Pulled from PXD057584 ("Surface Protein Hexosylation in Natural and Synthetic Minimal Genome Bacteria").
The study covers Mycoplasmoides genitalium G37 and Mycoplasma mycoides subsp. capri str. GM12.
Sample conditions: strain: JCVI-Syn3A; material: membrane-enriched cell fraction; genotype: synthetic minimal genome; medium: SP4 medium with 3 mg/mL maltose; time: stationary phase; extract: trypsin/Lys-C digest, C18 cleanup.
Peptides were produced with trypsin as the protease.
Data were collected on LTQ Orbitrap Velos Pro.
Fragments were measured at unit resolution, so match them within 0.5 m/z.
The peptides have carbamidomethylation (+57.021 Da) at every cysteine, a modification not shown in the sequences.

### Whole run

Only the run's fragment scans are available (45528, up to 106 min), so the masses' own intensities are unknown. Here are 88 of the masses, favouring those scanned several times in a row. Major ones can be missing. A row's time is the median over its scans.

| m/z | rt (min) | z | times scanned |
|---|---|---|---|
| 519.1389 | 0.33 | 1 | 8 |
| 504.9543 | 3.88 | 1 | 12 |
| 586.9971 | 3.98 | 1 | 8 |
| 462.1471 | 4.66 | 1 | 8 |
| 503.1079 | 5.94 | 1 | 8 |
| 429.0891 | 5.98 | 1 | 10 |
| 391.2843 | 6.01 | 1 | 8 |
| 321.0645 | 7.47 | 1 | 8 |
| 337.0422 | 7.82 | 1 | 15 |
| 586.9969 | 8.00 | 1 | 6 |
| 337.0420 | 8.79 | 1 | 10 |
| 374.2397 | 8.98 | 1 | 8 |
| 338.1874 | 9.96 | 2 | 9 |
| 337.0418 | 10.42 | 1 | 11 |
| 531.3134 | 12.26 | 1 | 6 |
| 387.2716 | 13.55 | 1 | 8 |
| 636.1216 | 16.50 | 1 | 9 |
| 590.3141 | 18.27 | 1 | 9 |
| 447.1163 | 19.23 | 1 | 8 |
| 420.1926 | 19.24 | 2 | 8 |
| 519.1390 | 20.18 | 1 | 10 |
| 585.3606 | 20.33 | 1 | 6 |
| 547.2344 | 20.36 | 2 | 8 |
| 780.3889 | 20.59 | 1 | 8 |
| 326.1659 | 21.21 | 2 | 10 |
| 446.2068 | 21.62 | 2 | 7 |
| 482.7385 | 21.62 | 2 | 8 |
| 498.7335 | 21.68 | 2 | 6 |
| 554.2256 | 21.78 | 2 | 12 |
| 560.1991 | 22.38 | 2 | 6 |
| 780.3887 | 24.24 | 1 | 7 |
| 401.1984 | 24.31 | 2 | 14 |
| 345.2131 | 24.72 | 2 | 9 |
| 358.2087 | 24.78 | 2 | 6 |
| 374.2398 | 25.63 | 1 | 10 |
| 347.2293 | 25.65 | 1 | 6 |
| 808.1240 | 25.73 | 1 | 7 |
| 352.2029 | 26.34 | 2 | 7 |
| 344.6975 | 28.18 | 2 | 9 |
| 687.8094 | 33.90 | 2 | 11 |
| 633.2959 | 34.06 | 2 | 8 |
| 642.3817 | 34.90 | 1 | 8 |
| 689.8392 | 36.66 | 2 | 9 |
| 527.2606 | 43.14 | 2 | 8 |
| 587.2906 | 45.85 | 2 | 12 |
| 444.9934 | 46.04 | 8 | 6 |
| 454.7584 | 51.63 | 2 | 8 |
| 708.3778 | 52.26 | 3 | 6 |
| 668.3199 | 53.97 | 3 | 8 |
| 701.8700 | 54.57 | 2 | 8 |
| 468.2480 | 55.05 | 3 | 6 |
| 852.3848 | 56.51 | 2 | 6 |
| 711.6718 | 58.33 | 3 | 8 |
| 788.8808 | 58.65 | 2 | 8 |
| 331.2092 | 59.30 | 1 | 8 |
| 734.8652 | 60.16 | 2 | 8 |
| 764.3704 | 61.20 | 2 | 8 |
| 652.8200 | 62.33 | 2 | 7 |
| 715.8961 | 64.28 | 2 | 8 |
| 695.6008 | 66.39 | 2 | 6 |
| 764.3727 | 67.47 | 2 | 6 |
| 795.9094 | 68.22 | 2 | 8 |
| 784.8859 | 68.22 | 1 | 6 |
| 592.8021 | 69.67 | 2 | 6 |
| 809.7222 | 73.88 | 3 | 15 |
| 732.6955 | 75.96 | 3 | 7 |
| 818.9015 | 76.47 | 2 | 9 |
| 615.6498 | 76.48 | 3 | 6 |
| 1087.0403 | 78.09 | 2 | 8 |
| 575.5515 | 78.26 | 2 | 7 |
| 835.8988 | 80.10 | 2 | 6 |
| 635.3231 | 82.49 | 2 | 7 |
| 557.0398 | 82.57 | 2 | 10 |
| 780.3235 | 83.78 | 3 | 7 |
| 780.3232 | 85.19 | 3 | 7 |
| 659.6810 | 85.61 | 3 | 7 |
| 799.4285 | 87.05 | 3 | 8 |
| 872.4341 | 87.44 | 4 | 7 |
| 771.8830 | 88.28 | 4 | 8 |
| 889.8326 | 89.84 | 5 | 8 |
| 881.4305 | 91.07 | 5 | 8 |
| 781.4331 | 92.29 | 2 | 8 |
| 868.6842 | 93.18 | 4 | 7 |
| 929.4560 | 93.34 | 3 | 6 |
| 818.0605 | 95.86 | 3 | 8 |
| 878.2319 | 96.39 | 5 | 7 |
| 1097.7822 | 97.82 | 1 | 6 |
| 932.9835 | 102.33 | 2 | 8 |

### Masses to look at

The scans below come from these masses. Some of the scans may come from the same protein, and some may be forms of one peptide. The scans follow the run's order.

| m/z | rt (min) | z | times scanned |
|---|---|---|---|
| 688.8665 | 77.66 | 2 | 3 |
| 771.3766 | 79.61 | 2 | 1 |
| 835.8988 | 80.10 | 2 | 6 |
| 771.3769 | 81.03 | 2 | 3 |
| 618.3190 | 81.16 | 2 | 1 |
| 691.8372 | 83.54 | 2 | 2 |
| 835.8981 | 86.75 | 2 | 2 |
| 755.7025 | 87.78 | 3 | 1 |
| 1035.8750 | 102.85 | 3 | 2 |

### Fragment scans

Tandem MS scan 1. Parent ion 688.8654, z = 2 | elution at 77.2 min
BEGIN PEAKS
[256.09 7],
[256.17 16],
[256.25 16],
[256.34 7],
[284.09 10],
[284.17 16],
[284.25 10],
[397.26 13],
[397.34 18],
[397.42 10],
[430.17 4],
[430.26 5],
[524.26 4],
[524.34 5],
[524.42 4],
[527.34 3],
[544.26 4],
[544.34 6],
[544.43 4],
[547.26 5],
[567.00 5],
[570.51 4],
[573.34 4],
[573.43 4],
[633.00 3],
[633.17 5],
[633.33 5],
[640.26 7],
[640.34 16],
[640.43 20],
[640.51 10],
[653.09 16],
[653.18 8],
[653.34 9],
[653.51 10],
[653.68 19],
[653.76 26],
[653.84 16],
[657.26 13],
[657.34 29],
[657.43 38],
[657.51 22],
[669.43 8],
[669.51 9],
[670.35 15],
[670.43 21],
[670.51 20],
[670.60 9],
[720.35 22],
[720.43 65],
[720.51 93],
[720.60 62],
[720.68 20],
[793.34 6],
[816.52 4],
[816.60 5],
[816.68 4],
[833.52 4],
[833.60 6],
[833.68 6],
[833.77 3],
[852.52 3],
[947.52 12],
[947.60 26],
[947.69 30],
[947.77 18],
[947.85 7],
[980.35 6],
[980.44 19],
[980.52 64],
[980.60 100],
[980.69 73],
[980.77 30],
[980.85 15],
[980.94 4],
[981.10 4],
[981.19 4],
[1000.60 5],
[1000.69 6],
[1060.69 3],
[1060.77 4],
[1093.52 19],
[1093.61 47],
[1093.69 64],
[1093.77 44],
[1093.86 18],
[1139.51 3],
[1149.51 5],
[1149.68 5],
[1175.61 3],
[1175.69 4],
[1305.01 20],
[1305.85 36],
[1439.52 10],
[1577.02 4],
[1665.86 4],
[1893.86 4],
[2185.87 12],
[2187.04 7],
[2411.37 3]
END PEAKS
Likeliest peptide: SNDINIPVFTTR
Confidence: 90%
Runners-up: nothing close
Protein: Leucine--tRNA ligase (leuS, Q6MSR0, Mycoplasma mycoides)
Annotated peaks: b4 (430.26) | y4 (524.34) | b5-NH3 (527.34) | b5 (544.34) | b6-NH3 (640.43) | b6 (657.43) | y6 (720.51) | y7-NH3 (816.60) | y7 (833.60) | y8 (947.69) | b9 (1000.69) | y9 (1060.77) | y10 (1175.69)

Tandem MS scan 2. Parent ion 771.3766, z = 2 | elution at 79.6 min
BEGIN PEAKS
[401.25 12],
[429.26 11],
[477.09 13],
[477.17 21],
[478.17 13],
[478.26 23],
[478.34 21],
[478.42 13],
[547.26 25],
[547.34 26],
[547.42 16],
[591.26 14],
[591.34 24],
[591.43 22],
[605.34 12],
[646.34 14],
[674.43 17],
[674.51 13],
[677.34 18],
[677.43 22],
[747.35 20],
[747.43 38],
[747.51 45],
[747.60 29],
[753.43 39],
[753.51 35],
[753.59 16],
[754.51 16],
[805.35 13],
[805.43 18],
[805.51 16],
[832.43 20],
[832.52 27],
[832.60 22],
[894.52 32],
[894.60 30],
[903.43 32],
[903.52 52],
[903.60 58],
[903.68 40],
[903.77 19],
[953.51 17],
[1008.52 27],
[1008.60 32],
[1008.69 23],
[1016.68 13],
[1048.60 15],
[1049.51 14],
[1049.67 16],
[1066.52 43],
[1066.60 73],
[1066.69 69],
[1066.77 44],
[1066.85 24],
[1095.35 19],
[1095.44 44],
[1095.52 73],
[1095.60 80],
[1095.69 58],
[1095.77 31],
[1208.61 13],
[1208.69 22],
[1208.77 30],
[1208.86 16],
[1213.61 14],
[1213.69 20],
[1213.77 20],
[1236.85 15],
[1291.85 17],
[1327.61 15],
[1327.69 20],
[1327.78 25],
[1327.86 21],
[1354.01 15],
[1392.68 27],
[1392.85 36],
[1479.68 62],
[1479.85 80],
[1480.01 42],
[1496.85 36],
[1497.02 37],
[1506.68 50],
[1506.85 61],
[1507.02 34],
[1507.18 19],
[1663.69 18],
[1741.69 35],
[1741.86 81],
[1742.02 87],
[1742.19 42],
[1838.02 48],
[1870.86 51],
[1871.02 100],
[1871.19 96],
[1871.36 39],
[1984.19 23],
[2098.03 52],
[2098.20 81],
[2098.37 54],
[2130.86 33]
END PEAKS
Likeliest peptide: EGFISNFTVEGDVK
Confidence: 90%
Runners-up: nothing close
Protein: Small ribosomal subunit protein uS8 (rpsH, Q6MSN9, Mycoplasma mycoides)
Annotated peaks: y4-NH3 (401.25) | b4-H2O (429.26) | y5 (547.34) | y6 (646.34) | y7 (747.51) | y8 (894.52) | y9 (1008.60) | y10 (1095.60) | y11 (1208.77)

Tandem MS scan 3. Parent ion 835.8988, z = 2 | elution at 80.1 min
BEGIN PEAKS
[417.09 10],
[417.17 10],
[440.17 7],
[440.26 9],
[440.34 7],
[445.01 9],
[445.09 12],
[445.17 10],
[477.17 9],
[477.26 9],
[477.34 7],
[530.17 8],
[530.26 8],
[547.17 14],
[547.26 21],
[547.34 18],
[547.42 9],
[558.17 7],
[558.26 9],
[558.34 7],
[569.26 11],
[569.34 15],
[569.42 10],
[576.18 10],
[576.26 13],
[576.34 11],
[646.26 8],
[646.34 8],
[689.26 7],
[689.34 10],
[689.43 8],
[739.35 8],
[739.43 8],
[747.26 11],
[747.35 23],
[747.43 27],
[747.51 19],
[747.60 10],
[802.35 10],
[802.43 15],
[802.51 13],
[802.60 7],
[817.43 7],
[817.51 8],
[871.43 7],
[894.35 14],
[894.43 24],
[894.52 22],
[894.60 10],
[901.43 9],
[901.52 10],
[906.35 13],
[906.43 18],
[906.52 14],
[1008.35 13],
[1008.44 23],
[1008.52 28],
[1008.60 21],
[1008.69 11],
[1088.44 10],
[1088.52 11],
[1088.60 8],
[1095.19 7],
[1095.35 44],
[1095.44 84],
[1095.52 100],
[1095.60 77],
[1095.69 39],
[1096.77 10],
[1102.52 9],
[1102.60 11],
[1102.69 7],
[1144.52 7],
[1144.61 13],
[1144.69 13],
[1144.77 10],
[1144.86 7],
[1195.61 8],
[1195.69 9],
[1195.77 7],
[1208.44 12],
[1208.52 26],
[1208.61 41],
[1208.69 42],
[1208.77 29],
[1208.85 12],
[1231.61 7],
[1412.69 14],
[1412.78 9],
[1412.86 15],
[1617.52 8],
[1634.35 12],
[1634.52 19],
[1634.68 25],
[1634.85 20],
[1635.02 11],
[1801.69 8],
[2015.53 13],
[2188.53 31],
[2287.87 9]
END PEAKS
Compared with scan 2, the neutral mass is about 129.04 Da heavier. Recurring here: scan 2's y5, y6, y7, y8, y9, y10 and y11.
Likeliest peptide: EEGFISNFTVEGDVK
Confidence: 99%
Runners-up: nothing close
Protein: Small ribosomal subunit protein uS8 (rpsH, Q6MSN9, Mycoplasma mycoides)
Annotated peaks: b4-H2O (445.09) | y5-NH3 (530.26) | y5 (547.26) | b5-H2O (558.26) | b5 (576.26) | y6 (646.34) | y7 (747.43) | y8 (894.43) | b8-H2O (906.43) | y9 (1008.52) | y10 (1095.52) | y11 (1208.69) | y13 (1412.86)

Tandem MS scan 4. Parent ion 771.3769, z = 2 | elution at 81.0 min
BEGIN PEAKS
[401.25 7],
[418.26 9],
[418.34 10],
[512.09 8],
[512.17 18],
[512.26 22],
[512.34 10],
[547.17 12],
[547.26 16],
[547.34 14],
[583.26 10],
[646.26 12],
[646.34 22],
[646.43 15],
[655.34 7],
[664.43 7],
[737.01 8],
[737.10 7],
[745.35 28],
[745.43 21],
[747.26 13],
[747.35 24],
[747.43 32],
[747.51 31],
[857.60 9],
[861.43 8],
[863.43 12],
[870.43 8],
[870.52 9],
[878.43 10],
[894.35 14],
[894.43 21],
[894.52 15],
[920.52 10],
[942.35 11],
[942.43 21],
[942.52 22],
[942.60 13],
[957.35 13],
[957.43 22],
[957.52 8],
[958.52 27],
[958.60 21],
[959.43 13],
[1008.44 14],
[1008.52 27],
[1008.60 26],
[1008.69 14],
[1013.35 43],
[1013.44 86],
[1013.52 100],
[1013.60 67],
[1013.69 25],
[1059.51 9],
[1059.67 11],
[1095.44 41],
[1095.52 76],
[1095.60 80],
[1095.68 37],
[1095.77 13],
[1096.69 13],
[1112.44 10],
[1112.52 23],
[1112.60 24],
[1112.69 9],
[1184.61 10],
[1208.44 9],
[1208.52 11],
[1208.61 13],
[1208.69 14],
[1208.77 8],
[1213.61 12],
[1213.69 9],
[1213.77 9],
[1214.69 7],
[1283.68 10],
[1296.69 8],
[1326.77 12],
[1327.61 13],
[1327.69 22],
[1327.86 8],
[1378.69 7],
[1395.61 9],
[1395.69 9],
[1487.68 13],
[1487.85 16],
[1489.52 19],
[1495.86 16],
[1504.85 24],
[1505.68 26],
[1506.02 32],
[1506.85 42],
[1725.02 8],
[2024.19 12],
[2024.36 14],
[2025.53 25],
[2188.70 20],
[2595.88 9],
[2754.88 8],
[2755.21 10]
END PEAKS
Same precursor as scan 2. The peaks in common include that scan's y5, y6, y7, y8, y9, y10 and y11.
Likeliest peptide: EGFISNFTVEGDVK
Confidence: 90%
Runners-up: nothing close
Protein: Small ribosomal subunit protein uS8 (rpsH, Q6MSN9, Mycoplasma mycoides)
Annotated peaks: y4-NH3 (401.25) | y4 (418.34) | y5 (547.26) | y6 (646.34) | y7 (747.43) | b8-H2O (878.43) | y8 (894.43) | y9 (1008.52) | y10 (1095.60) | y11 (1208.69) | b12 (1296.69) | b13-NH3 (1378.69) | b13 (1395.61)

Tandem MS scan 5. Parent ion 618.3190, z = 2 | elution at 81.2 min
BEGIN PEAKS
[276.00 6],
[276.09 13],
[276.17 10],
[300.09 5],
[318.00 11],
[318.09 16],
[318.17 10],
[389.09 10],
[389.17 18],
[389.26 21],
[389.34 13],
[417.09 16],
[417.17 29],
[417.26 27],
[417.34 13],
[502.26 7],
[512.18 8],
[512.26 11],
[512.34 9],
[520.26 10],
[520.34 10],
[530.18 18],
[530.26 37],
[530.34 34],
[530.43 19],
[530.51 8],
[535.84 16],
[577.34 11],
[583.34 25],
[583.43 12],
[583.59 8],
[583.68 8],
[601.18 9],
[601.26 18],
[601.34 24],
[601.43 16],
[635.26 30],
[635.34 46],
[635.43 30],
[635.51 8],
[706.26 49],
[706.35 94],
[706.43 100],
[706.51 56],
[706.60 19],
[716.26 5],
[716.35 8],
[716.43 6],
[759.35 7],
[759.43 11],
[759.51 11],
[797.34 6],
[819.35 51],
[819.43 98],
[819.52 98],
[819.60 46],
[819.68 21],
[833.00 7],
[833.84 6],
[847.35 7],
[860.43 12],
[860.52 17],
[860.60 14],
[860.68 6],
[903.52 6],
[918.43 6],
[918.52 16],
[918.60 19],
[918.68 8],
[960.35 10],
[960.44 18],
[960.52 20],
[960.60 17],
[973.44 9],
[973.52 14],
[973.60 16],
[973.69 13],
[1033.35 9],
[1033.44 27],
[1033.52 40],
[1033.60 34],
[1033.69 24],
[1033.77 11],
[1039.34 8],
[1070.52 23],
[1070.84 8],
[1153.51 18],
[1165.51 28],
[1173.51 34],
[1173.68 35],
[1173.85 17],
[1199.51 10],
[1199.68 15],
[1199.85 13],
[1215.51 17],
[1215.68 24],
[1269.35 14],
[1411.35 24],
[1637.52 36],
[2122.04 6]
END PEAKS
Likeliest peptide: TTDVIADMLTR
Confidence: 99%
Runners-up: nothing close
Protein: Small ribosomal subunit protein uS8 (rpsH, Q6MSN9, Mycoplasma mycoides)
Annotated peaks: y2 (276.09) | b3-H2O (300.09) | b3 (318.09) | y3 (389.26) | b4 (417.17) | b5-H2O (512.26) | y4 (520.26) | b5 (530.26) | b6-H2O (583.34) | b6 (601.34) | y5 (635.34) | y6 (706.43) | b7 (716.35) | y7 (819.52) | b8 (847.35) | y8 (918.60) | b9 (960.52) | y9 (1033.52)

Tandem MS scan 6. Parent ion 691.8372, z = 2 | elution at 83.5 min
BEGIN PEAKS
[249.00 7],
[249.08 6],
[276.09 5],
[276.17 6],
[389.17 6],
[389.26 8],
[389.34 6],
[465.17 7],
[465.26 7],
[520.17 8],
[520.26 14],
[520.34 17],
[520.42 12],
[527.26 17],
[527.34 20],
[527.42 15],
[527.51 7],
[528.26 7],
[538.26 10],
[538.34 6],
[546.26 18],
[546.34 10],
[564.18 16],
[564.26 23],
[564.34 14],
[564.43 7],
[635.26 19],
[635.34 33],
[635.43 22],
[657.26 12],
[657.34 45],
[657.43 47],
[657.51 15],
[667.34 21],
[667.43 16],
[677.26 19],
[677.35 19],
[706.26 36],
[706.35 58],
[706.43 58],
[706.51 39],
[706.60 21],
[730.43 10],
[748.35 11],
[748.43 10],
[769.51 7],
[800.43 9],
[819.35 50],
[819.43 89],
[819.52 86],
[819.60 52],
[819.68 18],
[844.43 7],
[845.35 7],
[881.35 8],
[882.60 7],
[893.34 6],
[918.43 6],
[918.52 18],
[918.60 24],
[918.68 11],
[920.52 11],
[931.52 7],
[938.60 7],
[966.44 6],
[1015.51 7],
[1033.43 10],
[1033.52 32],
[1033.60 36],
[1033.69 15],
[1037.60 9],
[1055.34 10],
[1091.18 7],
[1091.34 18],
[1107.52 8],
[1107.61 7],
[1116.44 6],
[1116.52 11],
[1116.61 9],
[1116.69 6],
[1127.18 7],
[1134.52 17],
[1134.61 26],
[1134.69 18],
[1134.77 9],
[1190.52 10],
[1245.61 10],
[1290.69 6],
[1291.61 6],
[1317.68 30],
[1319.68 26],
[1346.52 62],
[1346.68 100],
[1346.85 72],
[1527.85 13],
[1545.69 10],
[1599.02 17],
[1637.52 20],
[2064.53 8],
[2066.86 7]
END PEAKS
Compared with scan 5, the neutral mass is about 147.04 Da heavier. The peaks in common include scan 5's y2, y3, y4, y5, y6, y7, y8 and y9. Shifted by that mass: that scan's b3 to 465.17 (b4 here), b4 to 564.26 (b5 here), b5 to 677.35 (b6 here), b6 to 748.35 (b7 here), b9 to 1107.52 (b10 here).
Likeliest peptide: M[Oxidation]TTDVIADMLTR
Confidence: 99%
Runners-up: nothing close
Protein: Small ribosomal subunit protein uS8 (rpsH, Q6MSN9, Mycoplasma mycoides)
Annotated peaks: b2 (249.00) | y2 (276.17) | y3 (389.26) | b4 (465.17) | y4 (520.34) | b5-H2O (546.26) | b5 (564.26) | y5 (635.34) | b6 (677.35) | y6 (706.43) | b7-H2O (730.43) | b7 (748.35) | y7 (819.43) | b8-H2O (845.35) | y8 (918.60) | a9 (966.44) | y9-H2O (1015.51) | y9 (1033.60) | b10 (1107.52) | y10-H2O (1116.52) | y10 (1134.61) | b11-H2O (1190.52)

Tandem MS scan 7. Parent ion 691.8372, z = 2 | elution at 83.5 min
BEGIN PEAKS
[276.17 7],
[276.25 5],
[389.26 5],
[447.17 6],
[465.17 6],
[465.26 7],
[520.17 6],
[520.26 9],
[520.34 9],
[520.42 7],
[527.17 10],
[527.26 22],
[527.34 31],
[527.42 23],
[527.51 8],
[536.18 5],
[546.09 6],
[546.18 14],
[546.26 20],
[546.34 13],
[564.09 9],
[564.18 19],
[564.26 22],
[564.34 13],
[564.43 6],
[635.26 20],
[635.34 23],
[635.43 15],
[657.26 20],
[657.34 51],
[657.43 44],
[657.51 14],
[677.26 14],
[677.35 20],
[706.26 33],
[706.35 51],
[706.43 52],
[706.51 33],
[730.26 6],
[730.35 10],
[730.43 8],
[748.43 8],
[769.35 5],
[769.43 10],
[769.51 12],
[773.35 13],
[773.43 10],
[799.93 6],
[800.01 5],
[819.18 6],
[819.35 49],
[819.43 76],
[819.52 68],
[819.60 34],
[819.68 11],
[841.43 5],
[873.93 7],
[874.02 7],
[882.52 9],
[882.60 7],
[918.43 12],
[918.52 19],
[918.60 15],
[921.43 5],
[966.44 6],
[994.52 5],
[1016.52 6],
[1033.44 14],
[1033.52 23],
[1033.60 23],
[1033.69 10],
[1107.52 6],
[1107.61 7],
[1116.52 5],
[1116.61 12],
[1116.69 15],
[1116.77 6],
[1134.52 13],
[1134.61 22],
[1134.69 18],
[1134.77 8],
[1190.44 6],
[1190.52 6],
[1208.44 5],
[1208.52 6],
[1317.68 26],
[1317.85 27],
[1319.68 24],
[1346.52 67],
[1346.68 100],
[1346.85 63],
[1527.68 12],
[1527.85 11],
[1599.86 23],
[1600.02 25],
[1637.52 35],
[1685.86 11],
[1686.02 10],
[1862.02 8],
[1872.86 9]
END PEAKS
Same precursor as scan 6 and at about the same time. Recurring here: scan 6's y3, y4, y5, y6, y7, y8, y9 and y10.
Likeliest peptide: M[Oxidation]TTDVIADMLTR
Confidence: 99%
Runners-up: nothing close
Protein: Small ribosomal subunit protein uS8 (rpsH, Q6MSN9, Mycoplasma mycoides)
Annotated peaks: y2 (276.17) | y3 (389.26) | b4-H2O (447.17) | b4 (465.26) | y4 (520.34) | a5 (536.18) | b5-H2O (546.26) | b5 (564.26) | y5 (635.34) | b6 (677.35) | y6 (706.43) | b7-H2O (730.35) | b7 (748.43) | y7 (819.43) | y8 (918.52) | a9 (966.44) | b9 (994.52) | y9-NH3 (1016.52) | y9 (1033.60) | b10 (1107.61) | y10-H2O (1116.69) | y10 (1134.61) | b11-H2O (1190.52) | b11 (1208.52)

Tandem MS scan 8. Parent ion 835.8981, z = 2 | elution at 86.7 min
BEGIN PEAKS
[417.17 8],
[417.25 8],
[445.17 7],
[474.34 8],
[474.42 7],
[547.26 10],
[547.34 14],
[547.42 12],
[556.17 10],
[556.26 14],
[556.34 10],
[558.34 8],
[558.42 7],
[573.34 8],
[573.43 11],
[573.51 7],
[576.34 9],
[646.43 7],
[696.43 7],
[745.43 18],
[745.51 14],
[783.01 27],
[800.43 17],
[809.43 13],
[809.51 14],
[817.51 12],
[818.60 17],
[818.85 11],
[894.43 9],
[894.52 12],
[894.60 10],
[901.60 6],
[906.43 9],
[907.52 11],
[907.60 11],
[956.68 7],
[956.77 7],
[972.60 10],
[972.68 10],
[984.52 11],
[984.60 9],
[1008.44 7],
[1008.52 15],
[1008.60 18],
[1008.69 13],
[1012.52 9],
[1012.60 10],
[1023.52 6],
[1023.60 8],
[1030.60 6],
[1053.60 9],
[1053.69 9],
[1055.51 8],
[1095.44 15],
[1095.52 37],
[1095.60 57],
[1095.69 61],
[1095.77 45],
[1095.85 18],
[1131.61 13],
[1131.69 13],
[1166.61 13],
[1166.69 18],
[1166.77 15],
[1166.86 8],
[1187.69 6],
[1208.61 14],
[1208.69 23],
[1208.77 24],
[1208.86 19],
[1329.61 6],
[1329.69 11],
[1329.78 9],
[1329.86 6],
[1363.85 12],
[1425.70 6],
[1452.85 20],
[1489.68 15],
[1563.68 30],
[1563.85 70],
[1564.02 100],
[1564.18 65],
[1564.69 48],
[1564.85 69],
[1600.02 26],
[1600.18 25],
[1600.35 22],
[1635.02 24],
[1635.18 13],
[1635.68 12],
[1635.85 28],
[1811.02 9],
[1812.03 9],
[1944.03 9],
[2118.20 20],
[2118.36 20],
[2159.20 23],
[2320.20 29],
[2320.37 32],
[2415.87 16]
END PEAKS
The same precursor as scan 3, but 7 min later. Shared peaks include scan 3's b5, y5, y6, y8, y9, y10 and y11.
Likeliest peptide: EEGFISNFTVEGDVK
Confidence: 90%
Runners-up: nothing close
Protein: Small ribosomal subunit protein uS8 (rpsH, Q6MSN9, Mycoplasma mycoides)
Annotated peaks: b4-H2O (445.17) | y5 (547.34) | b5-H2O (558.34) | b5 (576.34) | y6 (646.43) | y8 (894.52) | b8-H2O (906.43) | b8-NH3 (907.60) | y9 (1008.60) | y10 (1095.69) | y11 (1208.77) | b13 (1425.70)

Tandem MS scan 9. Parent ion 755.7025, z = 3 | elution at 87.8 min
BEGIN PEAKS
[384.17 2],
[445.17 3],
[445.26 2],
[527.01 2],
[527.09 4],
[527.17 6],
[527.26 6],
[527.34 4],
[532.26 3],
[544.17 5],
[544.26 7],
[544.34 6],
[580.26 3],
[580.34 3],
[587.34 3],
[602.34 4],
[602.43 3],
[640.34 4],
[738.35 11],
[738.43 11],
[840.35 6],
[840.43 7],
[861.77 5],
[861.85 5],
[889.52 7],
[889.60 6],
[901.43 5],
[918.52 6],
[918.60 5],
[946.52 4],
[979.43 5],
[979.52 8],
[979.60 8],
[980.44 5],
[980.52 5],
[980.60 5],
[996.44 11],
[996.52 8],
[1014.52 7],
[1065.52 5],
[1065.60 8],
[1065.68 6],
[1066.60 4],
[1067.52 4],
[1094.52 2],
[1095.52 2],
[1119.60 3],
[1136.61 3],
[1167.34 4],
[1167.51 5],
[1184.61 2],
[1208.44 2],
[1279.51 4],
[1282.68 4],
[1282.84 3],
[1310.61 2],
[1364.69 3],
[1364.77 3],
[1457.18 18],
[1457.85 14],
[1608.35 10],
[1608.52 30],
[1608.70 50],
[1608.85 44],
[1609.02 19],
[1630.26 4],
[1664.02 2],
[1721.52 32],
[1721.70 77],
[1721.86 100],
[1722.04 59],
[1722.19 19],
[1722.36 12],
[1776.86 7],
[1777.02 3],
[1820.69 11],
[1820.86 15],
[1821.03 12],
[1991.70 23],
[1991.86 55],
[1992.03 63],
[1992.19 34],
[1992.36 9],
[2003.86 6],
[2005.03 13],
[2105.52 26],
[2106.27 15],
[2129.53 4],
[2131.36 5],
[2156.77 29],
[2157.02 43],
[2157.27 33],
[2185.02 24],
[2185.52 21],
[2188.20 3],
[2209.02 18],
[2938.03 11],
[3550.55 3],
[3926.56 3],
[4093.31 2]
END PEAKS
Likeliest peptide: SWGNVINPDDVIDTHGADALR
Confidence: 90%
Runners-up: nothing close
Protein: Leucine--tRNA ligase (leuS, Q6MSR0, Mycoplasma mycoides)
Annotated peaks: b4 (445.17) | b5 (544.26) | y6 (602.34) | b6-NH3 (640.34) | y8 (840.43) | y16²⁺ (861.77) | y19²⁺ (996.44) | y11 (1167.51) | y12 (1282.68) | b12 (1310.61) | y15 (1608.70) | y16 (1721.86) | y17 (1820.86) | y19 (1992.03)

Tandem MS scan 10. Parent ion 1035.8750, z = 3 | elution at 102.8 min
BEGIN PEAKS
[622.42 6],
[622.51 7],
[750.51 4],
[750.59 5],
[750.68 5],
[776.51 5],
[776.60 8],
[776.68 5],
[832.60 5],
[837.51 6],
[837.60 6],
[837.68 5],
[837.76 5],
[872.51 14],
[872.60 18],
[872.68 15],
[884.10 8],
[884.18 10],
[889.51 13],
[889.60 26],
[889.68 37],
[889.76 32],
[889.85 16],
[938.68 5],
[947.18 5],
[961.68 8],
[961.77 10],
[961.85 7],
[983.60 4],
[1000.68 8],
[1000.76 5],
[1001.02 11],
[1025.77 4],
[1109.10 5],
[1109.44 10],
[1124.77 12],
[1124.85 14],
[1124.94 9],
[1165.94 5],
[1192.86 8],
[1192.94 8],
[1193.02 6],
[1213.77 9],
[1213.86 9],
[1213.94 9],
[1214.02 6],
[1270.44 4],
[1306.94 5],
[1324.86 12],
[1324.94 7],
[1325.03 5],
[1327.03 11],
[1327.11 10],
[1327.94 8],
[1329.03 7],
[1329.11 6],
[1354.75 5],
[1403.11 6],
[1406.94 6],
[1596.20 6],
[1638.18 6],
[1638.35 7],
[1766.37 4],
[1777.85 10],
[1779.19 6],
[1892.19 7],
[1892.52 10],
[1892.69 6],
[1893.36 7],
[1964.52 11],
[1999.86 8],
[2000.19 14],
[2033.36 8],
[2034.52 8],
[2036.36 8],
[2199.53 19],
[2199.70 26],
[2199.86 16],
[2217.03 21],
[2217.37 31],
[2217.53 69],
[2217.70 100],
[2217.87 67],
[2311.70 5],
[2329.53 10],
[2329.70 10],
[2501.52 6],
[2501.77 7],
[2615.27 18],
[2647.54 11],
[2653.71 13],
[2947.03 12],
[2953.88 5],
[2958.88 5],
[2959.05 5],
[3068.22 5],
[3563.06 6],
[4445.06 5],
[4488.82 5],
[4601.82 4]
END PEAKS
Likeliest peptide: VYAQANEIPQVLN[Deamidated]GLGISIVSTSQGIM[Oxidation]TGK
Confidence: 70%
Runners-up: nothing close
Protein: Small ribosomal subunit protein uS8 (rpsH, Q6MSN9, Mycoplasma mycoides), if the peptide is right
Annotated peaks: y6 (622.51) | y7 (750.59) | b7 (776.60) | y8 (837.60) | b8-NH3 (872.60) | b8 (889.68) | y9 (938.68) | y19²⁺ (947.18) | y10 (1025.77) | y22²⁺ (1109.44) | y11 (1124.85) | y23²⁺ (1165.94) | b11 (1213.94) | y13-H2O (1306.94) | y13 (1324.86) | b12 (1327.03) | y22 (2217.53)

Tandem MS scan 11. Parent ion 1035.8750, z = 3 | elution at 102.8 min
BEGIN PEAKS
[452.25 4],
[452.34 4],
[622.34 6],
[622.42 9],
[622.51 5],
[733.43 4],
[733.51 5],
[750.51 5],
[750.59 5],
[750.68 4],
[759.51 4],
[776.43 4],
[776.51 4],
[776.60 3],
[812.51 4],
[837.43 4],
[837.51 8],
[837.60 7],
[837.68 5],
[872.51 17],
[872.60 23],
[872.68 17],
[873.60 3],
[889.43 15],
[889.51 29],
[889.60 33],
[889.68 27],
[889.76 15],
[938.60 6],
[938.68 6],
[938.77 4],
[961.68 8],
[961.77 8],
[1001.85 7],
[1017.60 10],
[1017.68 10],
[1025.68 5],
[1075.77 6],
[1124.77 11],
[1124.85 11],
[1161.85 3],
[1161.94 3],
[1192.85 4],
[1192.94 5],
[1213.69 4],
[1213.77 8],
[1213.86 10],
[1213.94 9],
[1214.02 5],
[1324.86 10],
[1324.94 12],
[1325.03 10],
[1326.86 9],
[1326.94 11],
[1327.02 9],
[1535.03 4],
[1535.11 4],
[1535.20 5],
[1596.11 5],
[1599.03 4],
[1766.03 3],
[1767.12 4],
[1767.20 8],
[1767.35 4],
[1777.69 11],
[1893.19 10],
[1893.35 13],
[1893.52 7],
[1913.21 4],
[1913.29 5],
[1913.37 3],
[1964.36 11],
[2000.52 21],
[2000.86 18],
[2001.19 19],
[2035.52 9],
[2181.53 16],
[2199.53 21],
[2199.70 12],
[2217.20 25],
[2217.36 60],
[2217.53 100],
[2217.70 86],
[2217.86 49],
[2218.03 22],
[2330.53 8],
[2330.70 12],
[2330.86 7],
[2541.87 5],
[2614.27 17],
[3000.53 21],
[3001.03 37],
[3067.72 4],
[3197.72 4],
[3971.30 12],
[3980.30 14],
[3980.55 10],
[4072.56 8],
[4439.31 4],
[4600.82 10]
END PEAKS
Likeliest peptide: VYAQANEIPQVLN[Deamidated]GLGISIVSTSQGIM[Oxidation]TGK
Confidence: 85%
Runners-up: nothing close
Protein: Small ribosomal subunit protein uS8 (rpsH, Q6MSN9, Mycoplasma mycoides)
Annotated peaks: y4 (452.25) | y6 (622.42) | y7-NH3 (733.51) | y7 (750.59) | b7-NH3 (759.51) | b7 (776.43) | y8 (837.51) | b8-NH3 (872.60) | b8 (889.60) | y9 (938.68) | y10 (1025.68) | b21-H2O²⁺ (1075.77) | y11 (1124.77) | b11 (1213.86) | y13 (1324.94) | b12 (1326.94) | y19 (1893.35) | b19-H2O (1964.36) | y22 (2217.53) | y23 (2330.70)

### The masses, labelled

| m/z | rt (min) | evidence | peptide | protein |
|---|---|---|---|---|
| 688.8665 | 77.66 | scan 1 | SNDINIPVFTTR | leuS |
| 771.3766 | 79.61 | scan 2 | EGFISNFTVEGDVK | rpsH |
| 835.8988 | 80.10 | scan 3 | EEGFISNFTVEGDVK | rpsH |
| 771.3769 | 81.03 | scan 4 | EGFISNFTVEGDVK | rpsH |
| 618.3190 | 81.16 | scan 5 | TTDVIADMLTR | rpsH |
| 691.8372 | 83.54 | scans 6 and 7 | M[Oxidation]TTDVIADMLTR | rpsH |
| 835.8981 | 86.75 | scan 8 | EEGFISNFTVEGDVK | rpsH |
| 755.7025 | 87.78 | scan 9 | SWGNVINPDDVIDTHGADALR | leuS |
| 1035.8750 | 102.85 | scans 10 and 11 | VYAQANEIPQVLN[Deamidated]GLGISIVSTSQGIM[Oxidation]TGK | rpsH |

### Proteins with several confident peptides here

- Scans 1 and 9: 2 peptides of Leucine--tRNA ligase (leuS, Q6MSR0, Mycoplasma mycoides). These scans cover residues 237-248 and 584-604 of its 804 residues.
- Scans 2, 3, 4, 5, 6, 7, 8 and 11: 5 peptides of Small ribosomal subunit protein uS8 (rpsH, Q6MSN9, Mycoplasma mycoides). These scans cover residues 1-12, 41-55 and 84-113 of its 129 residues. Scan 10 may belong here too.